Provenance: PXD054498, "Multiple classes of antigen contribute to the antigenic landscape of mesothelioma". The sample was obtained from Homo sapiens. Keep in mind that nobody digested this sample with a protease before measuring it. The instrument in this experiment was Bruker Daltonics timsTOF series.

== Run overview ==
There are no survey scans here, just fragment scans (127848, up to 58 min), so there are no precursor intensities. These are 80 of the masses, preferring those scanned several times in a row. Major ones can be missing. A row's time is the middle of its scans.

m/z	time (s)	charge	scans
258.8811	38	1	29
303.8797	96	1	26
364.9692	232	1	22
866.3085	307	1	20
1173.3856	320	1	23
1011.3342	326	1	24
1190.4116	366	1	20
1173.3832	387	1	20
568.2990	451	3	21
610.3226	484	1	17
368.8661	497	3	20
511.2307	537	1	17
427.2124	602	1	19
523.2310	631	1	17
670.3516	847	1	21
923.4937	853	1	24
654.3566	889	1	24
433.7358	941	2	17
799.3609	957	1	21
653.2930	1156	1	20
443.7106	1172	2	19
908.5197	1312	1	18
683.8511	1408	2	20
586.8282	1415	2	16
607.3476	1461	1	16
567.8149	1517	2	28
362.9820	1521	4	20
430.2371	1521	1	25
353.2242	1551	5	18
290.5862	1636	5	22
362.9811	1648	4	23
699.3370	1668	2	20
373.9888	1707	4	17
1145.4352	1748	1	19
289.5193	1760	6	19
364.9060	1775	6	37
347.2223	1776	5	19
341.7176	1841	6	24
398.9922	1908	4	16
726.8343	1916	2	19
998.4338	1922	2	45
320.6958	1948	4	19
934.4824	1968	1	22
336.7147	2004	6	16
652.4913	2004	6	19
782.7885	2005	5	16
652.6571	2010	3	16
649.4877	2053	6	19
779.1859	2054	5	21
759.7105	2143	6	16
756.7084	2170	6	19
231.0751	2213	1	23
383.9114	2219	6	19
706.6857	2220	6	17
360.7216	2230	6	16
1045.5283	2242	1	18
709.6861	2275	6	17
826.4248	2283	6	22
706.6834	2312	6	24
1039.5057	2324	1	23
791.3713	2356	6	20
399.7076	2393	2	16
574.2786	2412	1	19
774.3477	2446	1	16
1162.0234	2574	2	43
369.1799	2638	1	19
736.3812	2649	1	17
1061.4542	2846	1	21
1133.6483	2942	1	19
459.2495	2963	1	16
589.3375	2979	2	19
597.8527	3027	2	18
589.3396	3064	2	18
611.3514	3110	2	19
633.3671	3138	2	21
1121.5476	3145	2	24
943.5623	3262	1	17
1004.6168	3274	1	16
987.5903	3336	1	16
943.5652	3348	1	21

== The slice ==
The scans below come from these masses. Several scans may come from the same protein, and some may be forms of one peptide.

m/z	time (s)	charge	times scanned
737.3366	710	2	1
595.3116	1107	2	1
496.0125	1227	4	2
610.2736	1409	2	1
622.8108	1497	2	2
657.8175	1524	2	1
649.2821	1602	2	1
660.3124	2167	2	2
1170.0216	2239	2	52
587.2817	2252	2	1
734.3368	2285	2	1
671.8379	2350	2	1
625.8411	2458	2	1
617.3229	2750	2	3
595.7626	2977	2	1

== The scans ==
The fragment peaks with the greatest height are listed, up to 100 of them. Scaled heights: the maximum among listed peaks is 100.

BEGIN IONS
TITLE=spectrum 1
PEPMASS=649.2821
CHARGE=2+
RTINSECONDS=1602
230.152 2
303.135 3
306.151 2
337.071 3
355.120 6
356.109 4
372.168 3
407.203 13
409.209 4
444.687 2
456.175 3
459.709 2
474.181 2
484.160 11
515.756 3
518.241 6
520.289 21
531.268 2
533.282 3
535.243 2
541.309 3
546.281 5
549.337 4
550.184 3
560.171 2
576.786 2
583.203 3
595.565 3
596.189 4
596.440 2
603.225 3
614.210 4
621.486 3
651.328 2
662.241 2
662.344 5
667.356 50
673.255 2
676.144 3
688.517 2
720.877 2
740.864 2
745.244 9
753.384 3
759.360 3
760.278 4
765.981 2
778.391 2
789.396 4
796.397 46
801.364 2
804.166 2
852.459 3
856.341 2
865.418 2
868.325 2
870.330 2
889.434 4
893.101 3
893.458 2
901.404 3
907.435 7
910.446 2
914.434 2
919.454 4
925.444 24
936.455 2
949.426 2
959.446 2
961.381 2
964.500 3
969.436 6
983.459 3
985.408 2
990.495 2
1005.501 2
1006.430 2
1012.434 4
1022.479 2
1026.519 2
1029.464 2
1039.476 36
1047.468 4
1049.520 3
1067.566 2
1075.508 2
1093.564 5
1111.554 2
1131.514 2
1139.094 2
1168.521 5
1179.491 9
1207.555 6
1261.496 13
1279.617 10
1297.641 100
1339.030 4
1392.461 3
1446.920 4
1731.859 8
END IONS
Fragment matches: y3 at 407.203; y4 at 520.289; y5 at 667.356; y6 at 796.397; y7 at 925.444; y8 at 1039.476; y9 at 1168.521; b8 at 1047.468; y6-H2O at 778.391; y7-H2O at 907.435; b3-H2O at 355.120; b3-NH3 at 356.109; b4-H2O at 484.160; b6-H2O at 760.278; b8-H2O at 1029.464
Candidates, best first:
- EENEEFLRTM (99%)
Protein: Multifunctional methyltransferase subunit TRM112-like protein (TRMT112, Q9UI30)

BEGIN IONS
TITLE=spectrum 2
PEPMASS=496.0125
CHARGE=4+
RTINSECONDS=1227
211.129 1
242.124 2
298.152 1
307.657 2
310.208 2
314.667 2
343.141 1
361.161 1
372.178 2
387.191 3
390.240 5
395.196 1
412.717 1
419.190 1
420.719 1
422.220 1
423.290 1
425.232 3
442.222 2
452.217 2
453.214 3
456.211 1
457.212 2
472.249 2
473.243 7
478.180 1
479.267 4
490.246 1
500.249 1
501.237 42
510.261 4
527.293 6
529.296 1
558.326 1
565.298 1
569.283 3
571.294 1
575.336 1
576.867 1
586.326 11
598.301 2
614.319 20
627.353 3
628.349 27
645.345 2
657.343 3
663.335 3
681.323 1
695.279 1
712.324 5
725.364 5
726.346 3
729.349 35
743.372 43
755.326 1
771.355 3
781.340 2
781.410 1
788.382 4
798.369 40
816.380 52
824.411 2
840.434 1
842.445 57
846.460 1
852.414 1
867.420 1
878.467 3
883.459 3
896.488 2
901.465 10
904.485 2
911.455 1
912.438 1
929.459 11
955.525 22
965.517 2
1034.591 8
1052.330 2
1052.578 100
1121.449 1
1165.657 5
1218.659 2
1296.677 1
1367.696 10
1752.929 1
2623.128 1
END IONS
Fragment matches: none
Candidates, best first: not identified

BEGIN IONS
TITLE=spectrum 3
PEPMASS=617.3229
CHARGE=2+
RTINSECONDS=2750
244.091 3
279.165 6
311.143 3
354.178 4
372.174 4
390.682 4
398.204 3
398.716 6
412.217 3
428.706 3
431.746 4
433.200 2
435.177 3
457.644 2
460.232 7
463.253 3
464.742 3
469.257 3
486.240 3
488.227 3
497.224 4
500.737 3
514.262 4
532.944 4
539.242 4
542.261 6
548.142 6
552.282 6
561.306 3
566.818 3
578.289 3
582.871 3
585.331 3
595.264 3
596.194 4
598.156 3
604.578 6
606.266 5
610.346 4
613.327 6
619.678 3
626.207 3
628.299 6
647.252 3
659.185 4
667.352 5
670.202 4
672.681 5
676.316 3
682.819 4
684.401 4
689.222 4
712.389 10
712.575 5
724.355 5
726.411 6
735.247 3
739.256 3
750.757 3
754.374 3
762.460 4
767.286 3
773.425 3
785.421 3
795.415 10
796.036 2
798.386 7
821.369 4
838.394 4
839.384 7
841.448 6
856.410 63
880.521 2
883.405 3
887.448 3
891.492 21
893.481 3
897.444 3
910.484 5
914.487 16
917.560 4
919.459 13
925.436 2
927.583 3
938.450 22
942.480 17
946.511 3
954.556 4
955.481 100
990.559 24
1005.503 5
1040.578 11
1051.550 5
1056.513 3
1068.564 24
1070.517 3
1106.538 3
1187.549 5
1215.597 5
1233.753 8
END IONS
Fragment matches: y2 at 279.165; y6 at 762.460; y7 at 891.492; y8 at 990.559; b2 at 244.091; b5 at 628.299; b7 at 856.410; b7^2 at 428.706; b8 at 955.481; b9 at 1068.564; b6-NH3 at 724.355; b7-H2O at 838.394; b7-NH3 at 839.384; b8-NH3 at 938.450; b9-NH3 at 1051.550; a9 at 1040.578; internal EVER at 514.262
Candidates, best first:
- NEVERLDVLF (99%)
Protein: Dehydrogenase/reductase SDR family member 6 (BDH2, Q9BUT1)

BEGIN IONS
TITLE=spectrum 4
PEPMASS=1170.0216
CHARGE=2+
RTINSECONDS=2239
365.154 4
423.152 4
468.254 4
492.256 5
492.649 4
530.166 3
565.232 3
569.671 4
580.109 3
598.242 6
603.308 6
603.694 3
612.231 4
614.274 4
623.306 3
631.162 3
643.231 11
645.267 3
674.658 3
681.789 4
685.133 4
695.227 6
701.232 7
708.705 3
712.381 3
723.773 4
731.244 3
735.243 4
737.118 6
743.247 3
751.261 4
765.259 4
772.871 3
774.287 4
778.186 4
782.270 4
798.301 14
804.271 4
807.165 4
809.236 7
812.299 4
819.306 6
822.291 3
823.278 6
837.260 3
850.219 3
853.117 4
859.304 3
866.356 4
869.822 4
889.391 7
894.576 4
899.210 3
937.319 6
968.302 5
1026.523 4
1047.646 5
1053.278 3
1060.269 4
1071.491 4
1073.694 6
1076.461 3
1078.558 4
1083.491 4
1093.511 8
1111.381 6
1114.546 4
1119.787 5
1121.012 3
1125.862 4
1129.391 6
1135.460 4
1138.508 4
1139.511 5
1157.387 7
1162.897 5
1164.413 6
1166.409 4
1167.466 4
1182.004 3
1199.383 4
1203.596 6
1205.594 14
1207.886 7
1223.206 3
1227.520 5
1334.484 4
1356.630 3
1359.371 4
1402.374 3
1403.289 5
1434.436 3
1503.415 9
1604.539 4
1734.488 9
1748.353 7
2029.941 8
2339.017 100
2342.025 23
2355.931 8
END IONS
Fragment matches: none
Candidates, best first: no peptide assigned

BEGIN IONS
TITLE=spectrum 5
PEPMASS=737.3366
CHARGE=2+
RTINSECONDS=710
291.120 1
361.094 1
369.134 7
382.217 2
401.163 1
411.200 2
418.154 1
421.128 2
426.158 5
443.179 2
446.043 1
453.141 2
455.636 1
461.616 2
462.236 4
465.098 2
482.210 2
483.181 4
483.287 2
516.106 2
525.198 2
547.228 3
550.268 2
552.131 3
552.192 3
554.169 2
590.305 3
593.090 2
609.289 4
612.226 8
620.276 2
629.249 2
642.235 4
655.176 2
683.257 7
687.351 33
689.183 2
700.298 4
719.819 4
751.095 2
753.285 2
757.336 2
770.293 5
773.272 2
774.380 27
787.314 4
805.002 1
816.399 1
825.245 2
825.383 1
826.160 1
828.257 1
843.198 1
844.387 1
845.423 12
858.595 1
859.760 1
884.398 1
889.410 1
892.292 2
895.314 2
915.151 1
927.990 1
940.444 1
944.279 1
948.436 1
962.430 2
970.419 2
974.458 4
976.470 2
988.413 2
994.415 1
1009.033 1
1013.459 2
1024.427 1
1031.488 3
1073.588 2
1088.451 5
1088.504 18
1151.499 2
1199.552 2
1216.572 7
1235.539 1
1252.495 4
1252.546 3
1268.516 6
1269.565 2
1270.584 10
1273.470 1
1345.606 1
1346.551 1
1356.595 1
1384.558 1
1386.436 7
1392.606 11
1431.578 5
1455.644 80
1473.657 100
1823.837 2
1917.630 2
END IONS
Fragment matches: y3 at 462.236; y4 at 590.305; y5 at 687.351; y6 at 774.380; y7 at 845.423; y8 at 974.458; y9 at 1031.488; y10 at 1088.504; y11 at 1216.572; y12 at 1345.606; b4 at 443.179; b6 at 629.249; b7 at 700.298; b8 at 787.314; b12 at 1269.565; y6-NH3 at 757.336; y9-H2O at 1013.459; y11-NH3 at 1199.552; b3-NH3 at 369.134; b4-NH3 at 426.158; b5-H2O at 482.210; b5-NH3 at 483.181; b6-NH3 at 612.226; b7-NH3 at 683.257; b8-NH3 at 770.293; b10-H2O at 994.415; b11-NH3 at 1151.499; b12-NH3 at 1252.546; prec at 1473.657; internal PQR at 382.217
Candidates, best first:
- QEQGGEASPQRTW (99%)
Protein: Drebrin-like protein (DBNL, Q9UJU6)

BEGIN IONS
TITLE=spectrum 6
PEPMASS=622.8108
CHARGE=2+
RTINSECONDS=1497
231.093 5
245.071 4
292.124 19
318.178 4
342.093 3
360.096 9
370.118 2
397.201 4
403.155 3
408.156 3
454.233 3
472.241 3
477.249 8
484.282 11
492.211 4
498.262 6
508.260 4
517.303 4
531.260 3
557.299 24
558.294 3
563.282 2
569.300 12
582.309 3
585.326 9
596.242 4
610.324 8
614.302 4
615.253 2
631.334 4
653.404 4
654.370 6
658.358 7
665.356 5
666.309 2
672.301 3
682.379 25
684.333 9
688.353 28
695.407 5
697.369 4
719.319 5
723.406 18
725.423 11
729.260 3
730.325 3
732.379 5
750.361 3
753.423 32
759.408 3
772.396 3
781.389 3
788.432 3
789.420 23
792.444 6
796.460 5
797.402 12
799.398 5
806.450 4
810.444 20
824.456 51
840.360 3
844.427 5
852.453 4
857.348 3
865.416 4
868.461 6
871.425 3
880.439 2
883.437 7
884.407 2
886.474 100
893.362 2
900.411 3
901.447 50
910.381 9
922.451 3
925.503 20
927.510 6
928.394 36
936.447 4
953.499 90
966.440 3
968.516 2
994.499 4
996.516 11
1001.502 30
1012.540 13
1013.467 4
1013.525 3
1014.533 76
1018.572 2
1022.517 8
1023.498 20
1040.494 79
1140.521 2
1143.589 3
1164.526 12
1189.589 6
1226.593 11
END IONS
Fragment matches: y2 at 292.124; y4 at 492.211; y6 at 688.353; y7 at 844.427; y8 at 901.447; y9 at 1014.533; y10 at 1143.589; b2 at 231.093; b5 at 557.299; b6 at 654.370; b7 at 753.423; b8 at 824.456; b9 at 953.499; b9^2 at 477.249; b10 at 1040.494; y3-H2O at 403.155; y8-H2O at 883.437; y8-NH3 at 884.407; y9-H2O at 996.516; y10-H2O^2 at 563.282; b8-H2O at 806.450; b9-NH3 at 936.447; b10-H2O at 1022.517; b10-NH3 at 1023.498; a7 at 725.423; a8 at 796.460; a9 at 925.503; a10 at 1012.540; prec-NH3^2 at 614.302; internal PVAE at 397.201; b5+i at 558.294
Candidates, best first:
- TELGRPVAESW (99%)
Protein: HLA class II histocompatibility antigen, DR beta 3 chain (HLA-DRB3, P79483)

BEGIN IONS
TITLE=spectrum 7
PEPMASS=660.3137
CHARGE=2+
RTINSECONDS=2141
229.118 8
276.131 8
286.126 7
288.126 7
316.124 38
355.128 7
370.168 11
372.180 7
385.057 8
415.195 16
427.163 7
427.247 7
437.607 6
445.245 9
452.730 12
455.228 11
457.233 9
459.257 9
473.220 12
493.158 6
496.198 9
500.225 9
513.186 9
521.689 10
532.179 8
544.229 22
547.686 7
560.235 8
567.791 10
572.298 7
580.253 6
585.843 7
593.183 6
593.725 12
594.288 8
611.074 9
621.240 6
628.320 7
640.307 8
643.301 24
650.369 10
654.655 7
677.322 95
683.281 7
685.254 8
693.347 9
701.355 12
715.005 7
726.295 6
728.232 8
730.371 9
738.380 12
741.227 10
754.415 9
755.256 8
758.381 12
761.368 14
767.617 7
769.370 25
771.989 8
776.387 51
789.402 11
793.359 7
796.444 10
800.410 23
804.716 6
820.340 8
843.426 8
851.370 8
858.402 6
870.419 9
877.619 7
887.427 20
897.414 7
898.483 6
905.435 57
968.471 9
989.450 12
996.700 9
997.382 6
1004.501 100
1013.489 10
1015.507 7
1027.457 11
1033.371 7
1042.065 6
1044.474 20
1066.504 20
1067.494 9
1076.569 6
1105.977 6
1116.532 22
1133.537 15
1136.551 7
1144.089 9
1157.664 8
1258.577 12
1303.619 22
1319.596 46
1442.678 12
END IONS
Fragment matches: y2 at 276.131; y6 at 677.322; y7 at 776.387; y8 at 905.435; y9 at 1004.501; y10 at 1133.537; b2 at 316.124; b3 at 415.195; b4 at 544.229; b5 at 643.301; b9 at 1044.474; y7-H2O at 758.381; y8-H2O at 887.427; y10-NH3 at 1116.532; b9-NH3 at 1027.457; a2 at 288.126
Candidates, best first:
- WEVEVGDKTAW (99%)
Protein: Pyrin (MEFV, O15553)

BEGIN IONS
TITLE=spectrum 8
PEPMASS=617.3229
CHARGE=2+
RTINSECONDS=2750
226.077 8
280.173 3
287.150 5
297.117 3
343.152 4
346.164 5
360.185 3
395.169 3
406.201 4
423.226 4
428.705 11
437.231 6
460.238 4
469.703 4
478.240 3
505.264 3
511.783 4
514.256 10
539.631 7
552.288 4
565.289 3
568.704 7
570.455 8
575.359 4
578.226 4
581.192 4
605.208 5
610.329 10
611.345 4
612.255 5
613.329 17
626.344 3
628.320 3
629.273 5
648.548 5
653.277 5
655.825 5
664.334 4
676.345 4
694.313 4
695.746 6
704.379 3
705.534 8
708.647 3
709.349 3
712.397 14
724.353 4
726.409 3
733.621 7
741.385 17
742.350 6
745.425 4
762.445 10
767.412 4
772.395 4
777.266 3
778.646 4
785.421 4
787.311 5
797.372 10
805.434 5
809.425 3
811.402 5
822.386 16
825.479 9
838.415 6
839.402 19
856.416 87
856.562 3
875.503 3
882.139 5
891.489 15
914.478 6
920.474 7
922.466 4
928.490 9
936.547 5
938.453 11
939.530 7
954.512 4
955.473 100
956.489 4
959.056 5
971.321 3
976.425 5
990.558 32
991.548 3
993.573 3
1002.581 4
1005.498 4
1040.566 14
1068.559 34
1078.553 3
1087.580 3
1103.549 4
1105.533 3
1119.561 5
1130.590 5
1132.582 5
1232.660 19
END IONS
The same precursor as scan 3 and at about the same time. Shared peaks include that scan's b7, b7^2, b8, b9, y6, y7 and y8.
Fragment matches: y6 at 762.445; y7 at 891.489; y8 at 990.558; b3 at 343.152; b6 at 741.385; b7 at 856.416; b7^2 at 428.705; b8 at 955.473; b8^2 at 478.240; b9 at 1068.559; y6-NH3 at 745.425; y7-H2O^2 at 437.231; b2-H2O at 226.077; b6-NH3 at 724.353; b7-H2O at 838.415; b7-NH3 at 839.402; b8-NH3 at 938.453; a9 at 1040.566; internal EVER at 514.256; b8+i at 956.489; y8+i at 991.548
Candidates, best first:
- NEVERLDVLF (99%)
Protein: Dehydrogenase/reductase SDR family member 6 (BDH2, Q9BUT1)

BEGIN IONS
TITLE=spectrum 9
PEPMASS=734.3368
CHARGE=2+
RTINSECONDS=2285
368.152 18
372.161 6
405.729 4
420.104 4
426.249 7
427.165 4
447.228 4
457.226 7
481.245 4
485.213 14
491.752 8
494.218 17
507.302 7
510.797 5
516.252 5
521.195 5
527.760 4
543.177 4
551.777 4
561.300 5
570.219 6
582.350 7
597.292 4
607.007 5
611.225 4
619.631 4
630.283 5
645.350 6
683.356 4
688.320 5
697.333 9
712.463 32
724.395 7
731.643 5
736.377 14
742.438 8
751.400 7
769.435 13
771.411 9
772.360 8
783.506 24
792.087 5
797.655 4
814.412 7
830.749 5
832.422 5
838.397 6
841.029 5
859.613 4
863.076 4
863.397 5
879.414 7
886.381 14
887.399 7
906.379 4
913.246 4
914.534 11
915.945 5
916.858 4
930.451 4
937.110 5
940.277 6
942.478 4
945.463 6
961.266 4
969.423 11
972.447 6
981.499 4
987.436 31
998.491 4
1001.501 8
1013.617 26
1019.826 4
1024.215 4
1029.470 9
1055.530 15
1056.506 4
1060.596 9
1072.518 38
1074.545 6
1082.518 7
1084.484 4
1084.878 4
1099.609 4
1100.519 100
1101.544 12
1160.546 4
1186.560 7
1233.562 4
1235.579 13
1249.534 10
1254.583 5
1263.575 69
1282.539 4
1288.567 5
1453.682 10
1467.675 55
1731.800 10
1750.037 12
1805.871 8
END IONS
Fragment matches: y2 at 368.152; y3 at 481.245; y9 at 1233.562; b3 at 372.161; b7 at 886.381; b8 at 987.436; b8^2 at 494.218; b9 at 1100.519; b10 at 1263.575; b8-H2O at 969.423; b8-H2O^2 at 485.213; b9-H2O at 1082.518; a9 at 1072.518; a10 at 1235.579; prec at 1467.675; internal YHR at 457.226; b7+i at 887.399
Candidates, best first:
- AYHRGWDTLYW (99%)
Protein: Prolow-density lipoprotein receptor-related protein 1 (LRP1, Q07954)

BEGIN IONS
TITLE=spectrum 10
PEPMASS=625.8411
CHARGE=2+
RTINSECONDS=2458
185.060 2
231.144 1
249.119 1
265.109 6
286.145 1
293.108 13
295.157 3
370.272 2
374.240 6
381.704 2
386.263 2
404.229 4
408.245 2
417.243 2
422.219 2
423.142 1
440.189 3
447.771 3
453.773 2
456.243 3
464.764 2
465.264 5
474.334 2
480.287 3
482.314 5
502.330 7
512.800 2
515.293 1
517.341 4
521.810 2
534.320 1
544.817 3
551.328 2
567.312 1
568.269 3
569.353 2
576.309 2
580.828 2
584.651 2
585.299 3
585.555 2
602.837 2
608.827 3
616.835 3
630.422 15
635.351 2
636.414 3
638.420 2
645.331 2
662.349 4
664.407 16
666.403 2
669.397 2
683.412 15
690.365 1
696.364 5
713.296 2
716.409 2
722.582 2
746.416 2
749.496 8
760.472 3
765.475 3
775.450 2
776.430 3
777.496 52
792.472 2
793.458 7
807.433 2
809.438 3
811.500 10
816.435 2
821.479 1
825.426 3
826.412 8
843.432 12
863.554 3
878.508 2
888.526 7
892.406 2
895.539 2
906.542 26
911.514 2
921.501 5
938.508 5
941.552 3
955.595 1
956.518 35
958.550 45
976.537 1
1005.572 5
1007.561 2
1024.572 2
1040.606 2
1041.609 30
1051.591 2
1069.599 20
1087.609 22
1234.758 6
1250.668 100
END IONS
Fragment matches: y2 at 295.157; y3 at 408.245; y5 at 683.412; y6 at 811.500; y8 at 1087.609; b2 at 293.108; b4 at 568.269; b5 at 696.364; b6 at 843.432; b6^2 at 422.219; b7 at 956.518; b8 at 1069.599; y7-NH3 at 941.552; b6-H2O at 825.426; b6-NH3 at 826.412; b7-H2O at 938.508; b8-H2O at 1051.591; a8 at 1041.609; prec-H2O^2 at 616.835; prec at 1250.668; internal FLL at 374.240; internal KFLL at 502.330; internal KKFL at 517.341; internal FKKF at 551.328
Candidates, best first:
- YEFKKFLLY (99%)
Protein: Prolow-density lipoprotein receptor-related protein 1 (LRP1, Q07954)

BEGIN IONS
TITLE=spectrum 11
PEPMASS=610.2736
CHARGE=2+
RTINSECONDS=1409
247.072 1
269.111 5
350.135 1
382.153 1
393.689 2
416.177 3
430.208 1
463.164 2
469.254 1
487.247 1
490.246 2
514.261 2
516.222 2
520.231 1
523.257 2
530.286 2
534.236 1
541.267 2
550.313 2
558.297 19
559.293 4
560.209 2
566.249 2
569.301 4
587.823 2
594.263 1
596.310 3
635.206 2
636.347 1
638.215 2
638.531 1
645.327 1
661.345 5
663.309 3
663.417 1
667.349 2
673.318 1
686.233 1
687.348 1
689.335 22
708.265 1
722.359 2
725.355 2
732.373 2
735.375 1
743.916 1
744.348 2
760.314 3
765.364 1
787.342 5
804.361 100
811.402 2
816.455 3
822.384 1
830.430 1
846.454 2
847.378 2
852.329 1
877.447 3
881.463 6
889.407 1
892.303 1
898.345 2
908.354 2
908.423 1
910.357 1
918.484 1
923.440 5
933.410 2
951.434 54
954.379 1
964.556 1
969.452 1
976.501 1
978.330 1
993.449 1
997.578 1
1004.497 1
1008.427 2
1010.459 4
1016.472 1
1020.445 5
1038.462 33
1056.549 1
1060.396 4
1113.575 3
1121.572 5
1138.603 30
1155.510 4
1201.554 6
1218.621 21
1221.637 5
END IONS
Fragment matches: y2 at 269.111; y3 at 416.177; b5 at 558.297; b6 at 689.335; b7 at 804.361; b8 at 951.434; b9 at 1038.462; b4-H2O at 469.254; b5-NH3 at 541.267; b7-NH3 at 787.342; b8-H2O at 933.410; b9-H2O at 1020.445; a6 at 661.345; a8 at 923.440; a9 at 1010.459; internal MD at 247.072; internal DFS at 350.135; b5+i at 559.293
Candidates, best first:
- RQTTAMDFSY (99%)
Protein: Prolow-density lipoprotein receptor-related protein 1 (LRP1, Q07954)

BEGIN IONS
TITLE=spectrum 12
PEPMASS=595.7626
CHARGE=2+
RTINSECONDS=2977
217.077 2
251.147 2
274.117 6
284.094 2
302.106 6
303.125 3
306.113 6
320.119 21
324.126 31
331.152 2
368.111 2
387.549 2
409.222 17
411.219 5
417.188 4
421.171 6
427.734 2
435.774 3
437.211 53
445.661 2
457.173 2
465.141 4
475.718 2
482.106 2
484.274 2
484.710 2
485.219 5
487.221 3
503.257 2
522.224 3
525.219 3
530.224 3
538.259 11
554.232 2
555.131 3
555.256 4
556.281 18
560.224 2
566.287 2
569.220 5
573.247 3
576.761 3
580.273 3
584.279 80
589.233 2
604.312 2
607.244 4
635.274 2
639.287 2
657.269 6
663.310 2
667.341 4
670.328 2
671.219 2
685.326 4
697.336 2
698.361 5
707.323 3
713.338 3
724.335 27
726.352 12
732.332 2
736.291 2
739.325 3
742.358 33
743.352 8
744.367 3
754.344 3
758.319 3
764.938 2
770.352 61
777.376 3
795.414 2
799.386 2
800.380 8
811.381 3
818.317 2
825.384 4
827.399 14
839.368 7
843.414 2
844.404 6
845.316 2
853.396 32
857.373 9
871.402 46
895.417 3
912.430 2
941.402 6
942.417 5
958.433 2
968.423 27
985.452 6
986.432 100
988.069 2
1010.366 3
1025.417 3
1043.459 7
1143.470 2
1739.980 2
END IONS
Fragment matches: y2 at 320.119; y3 at 421.171; y4 at 607.244; b3 at 324.126; b4 at 437.211; b5 at 584.279; b6 at 770.352; b7 at 871.402; b8 at 986.432; y2-H2O at 302.106; y4-H2O at 589.233; y5-H2O at 736.291; b3-H2O at 306.113; b7-H2O at 853.396; b8-H2O at 968.423; b8-H2O^2 at 484.710; a4 at 409.222; a5 at 556.281; a6 at 742.358; a7 at 843.414; a8 at 958.433; internal TD at 217.077; internal HI at 251.147; a6+i at 743.352; a6+2i at 744.367
Candidates, best first:
- GEHIFWTDW (99%)
Protein: Prolow-density lipoprotein receptor-related protein 1 (LRP1, Q07954)

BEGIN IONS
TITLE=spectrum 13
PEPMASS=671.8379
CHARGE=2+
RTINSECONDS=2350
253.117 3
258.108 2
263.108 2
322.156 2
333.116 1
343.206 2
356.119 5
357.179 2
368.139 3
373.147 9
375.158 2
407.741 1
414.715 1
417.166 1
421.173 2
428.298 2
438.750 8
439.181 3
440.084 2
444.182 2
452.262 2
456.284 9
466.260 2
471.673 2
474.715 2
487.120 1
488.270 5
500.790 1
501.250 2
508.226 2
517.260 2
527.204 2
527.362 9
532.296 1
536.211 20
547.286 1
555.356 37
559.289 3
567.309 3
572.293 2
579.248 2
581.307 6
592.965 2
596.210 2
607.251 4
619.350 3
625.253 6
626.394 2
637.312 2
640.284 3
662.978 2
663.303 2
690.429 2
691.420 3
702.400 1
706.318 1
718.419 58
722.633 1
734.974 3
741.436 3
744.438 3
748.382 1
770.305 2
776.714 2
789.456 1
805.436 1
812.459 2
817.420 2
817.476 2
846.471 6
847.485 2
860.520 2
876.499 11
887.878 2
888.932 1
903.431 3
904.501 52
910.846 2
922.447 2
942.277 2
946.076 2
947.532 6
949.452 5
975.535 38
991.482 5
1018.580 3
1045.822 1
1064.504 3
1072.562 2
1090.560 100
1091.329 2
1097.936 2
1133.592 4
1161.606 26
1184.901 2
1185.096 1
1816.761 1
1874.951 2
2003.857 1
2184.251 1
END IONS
Fragment matches: y2 at 253.117; y3 at 368.139; y4 at 439.181; y5 at 625.253; b3 at 343.206; b4 at 456.284; b5 at 555.356; b6 at 718.419; b7 at 904.501; b8 at 975.535; b8^2 at 488.270; b9 at 1090.560; b10 at 1161.606; b10^2 at 581.307; y4-H2O at 421.173; y5-H2O at 607.251; y6-H2O at 770.305; b9-H2O at 1072.562; b10-H2O^2 at 572.293; a4 at 428.298; a5 at 527.362; a6 at 690.429; a7 at 876.499; a8 at 947.532; a10 at 1133.592; internal ADA at 258.108; internal WAD at 373.147; internal WADA at 444.182; internal YWAD at 536.211
Candidates, best first:
- VSRLVYWADAY (99%)
Protein: Prolow-density lipoprotein receptor-related protein 1 (LRP1, Q07954)

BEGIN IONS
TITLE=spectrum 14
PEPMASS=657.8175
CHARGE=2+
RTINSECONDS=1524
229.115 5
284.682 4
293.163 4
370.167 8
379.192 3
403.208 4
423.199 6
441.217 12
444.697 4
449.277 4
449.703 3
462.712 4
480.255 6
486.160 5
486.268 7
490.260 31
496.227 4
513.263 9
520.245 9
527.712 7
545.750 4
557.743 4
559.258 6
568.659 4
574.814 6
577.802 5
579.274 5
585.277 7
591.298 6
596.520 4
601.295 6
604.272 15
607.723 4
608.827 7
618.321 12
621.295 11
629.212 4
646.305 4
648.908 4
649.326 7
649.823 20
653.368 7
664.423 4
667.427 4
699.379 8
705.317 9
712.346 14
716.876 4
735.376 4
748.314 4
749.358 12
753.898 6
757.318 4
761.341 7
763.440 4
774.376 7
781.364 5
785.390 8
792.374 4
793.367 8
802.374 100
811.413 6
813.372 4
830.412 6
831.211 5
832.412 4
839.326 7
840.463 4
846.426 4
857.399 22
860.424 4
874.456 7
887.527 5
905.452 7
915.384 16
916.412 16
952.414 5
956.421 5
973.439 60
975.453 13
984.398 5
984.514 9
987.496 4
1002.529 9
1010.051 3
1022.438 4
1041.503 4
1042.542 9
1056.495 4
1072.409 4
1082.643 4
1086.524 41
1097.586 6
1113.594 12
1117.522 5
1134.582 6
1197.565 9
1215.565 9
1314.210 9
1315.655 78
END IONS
Fragment matches: y3 at 441.217; y4 at 604.272; y5 at 705.317; y6 at 802.374; y7 at 916.412; y8 at 973.439; y9 at 1086.524; y10 at 1215.565; b2 at 229.115; b5 at 513.263; b8 at 874.456; b9 at 1002.529; y3-H2O at 423.199; y7-H2O^2 at 449.703; y8-NH3 at 956.421; y10-H2O at 1197.565; b5-NH3 at 496.227; b8-NH3 at 857.399; b9-H2O at 984.514; a8 at 846.426; prec-NH3^2 at 649.326; internal GNPT at 370.167; internal PTYK at 490.260; internal PTYKM at 621.295
Candidates, best first:
- VEIGNPTYKMY (99%)
Protein: Prolow-density lipoprotein receptor-related protein 1 (LRP1, Q07954)

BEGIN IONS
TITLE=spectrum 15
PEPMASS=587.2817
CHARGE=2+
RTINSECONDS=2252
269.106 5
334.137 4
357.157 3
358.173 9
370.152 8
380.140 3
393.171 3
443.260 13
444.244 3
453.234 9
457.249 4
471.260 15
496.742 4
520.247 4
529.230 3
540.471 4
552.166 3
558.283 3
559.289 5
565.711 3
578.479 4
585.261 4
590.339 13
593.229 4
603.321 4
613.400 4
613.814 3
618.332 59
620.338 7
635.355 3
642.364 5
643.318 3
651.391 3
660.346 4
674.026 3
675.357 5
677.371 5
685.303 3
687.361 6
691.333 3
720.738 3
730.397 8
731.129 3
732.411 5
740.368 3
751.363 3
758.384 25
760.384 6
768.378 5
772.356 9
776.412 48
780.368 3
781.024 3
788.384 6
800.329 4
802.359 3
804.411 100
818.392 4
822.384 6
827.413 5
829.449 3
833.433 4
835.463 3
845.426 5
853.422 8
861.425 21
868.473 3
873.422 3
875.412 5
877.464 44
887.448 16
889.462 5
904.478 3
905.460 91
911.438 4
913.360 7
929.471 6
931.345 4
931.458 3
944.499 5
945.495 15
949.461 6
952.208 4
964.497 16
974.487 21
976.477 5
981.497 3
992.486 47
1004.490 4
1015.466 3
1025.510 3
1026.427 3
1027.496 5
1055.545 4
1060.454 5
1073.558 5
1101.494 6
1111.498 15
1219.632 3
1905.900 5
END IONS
Fragment matches: y2 at 269.106; y3 at 370.152; b3 at 358.173; b4 at 471.260; b5 at 618.332; b6 at 804.411; b7 at 905.460; b7^2 at 453.234; b8 at 992.486; b8^2 at 496.742; y5-H2O at 685.303; b7-H2O at 887.448; b7-H2O^2 at 444.244; b8-H2O at 974.487; a4 at 443.260; a5 at 590.339; a6 at 776.412; a7 at 877.464; a8 at 964.497
Candidates, best first:
- SRNLFWTSY (99%)
Protein: Prolow-density lipoprotein receptor-related protein 1 (LRP1, Q07954)

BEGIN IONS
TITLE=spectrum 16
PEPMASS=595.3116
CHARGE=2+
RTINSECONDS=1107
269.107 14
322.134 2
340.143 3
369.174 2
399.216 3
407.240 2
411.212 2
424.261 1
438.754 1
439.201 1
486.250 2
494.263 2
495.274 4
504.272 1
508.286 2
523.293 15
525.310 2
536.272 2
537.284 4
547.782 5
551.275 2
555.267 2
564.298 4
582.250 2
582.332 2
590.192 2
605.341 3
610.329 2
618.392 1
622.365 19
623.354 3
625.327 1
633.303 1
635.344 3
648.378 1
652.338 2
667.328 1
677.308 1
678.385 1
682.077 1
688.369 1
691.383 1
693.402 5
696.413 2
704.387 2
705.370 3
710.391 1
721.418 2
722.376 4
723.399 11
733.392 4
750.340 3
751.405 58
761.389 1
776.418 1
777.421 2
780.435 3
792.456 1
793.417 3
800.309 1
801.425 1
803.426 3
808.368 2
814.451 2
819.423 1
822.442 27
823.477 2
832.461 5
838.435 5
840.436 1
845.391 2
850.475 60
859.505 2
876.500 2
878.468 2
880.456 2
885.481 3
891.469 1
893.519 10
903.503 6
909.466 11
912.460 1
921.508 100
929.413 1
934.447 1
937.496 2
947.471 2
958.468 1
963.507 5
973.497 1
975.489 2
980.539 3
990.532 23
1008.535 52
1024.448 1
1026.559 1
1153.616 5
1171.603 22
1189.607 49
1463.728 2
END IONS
Fragment matches: y2 at 269.107; y3 at 340.143; y6 at 667.328; b5 at 523.293; b6 at 622.365; b7 at 751.405; b8 at 850.475; b9 at 921.508; b10 at 1008.535; y3-H2O at 322.134; y8-H2O at 819.423; b6-NH3 at 605.341; b7-H2O at 733.392; b8-H2O at 832.461; b9-H2O at 903.503; b10-H2O at 990.532; a9 at 893.519; a10 at 980.539; prec at 1189.607; internal GLVE at 399.216; internal HGLV at 407.240
Candidates, best first:
- KSHGLVEVASY (95%)
Protein: Growth arrest and DNA damage-inducible protein GADD45 beta (GADD45B, O75293)

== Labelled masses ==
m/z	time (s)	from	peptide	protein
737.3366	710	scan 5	QEQGGEASPQRTW	DBNL
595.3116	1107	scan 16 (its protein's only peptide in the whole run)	KSHGLVEVASY	GADD45B (rests on one peptide)
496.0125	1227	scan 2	unlabelled	-
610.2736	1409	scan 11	RQTTAMDFSY	LRP1
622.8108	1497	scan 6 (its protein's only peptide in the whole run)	TELGRPVAESW	HLA-DRB3 (rests on one peptide)
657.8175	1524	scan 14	VEIGNPTYKMY	LRP1
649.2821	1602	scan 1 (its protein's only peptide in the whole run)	EENEEFLRTM	TRMT112 (rests on one peptide)
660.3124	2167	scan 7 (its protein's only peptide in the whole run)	WEVEVGDKTAW	MEFV (rests on one peptide)
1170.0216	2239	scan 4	unlabelled	-
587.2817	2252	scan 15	SRNLFWTSY	LRP1
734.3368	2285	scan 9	AYHRGWDTLYW	LRP1
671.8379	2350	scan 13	VSRLVYWADAY	LRP1
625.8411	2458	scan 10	YEFKKFLLY	LRP1
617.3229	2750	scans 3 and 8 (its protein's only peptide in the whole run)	NEVERLDVLF	BDH2 (rests on one peptide)
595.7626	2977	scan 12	GEHIFWTDW	LRP1

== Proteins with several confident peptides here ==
- Scans 9, 10, 11, 12, 13, 14 and 15: 7 peptides of Prolow-density lipoprotein receptor-related protein 1 (LRP1, Q07954). These scans cover residues 228-237, 377-387, 1579-1587, 1669-1677, 2289-2299, 2429-2437 and 4466-4476 of its 4544 residues.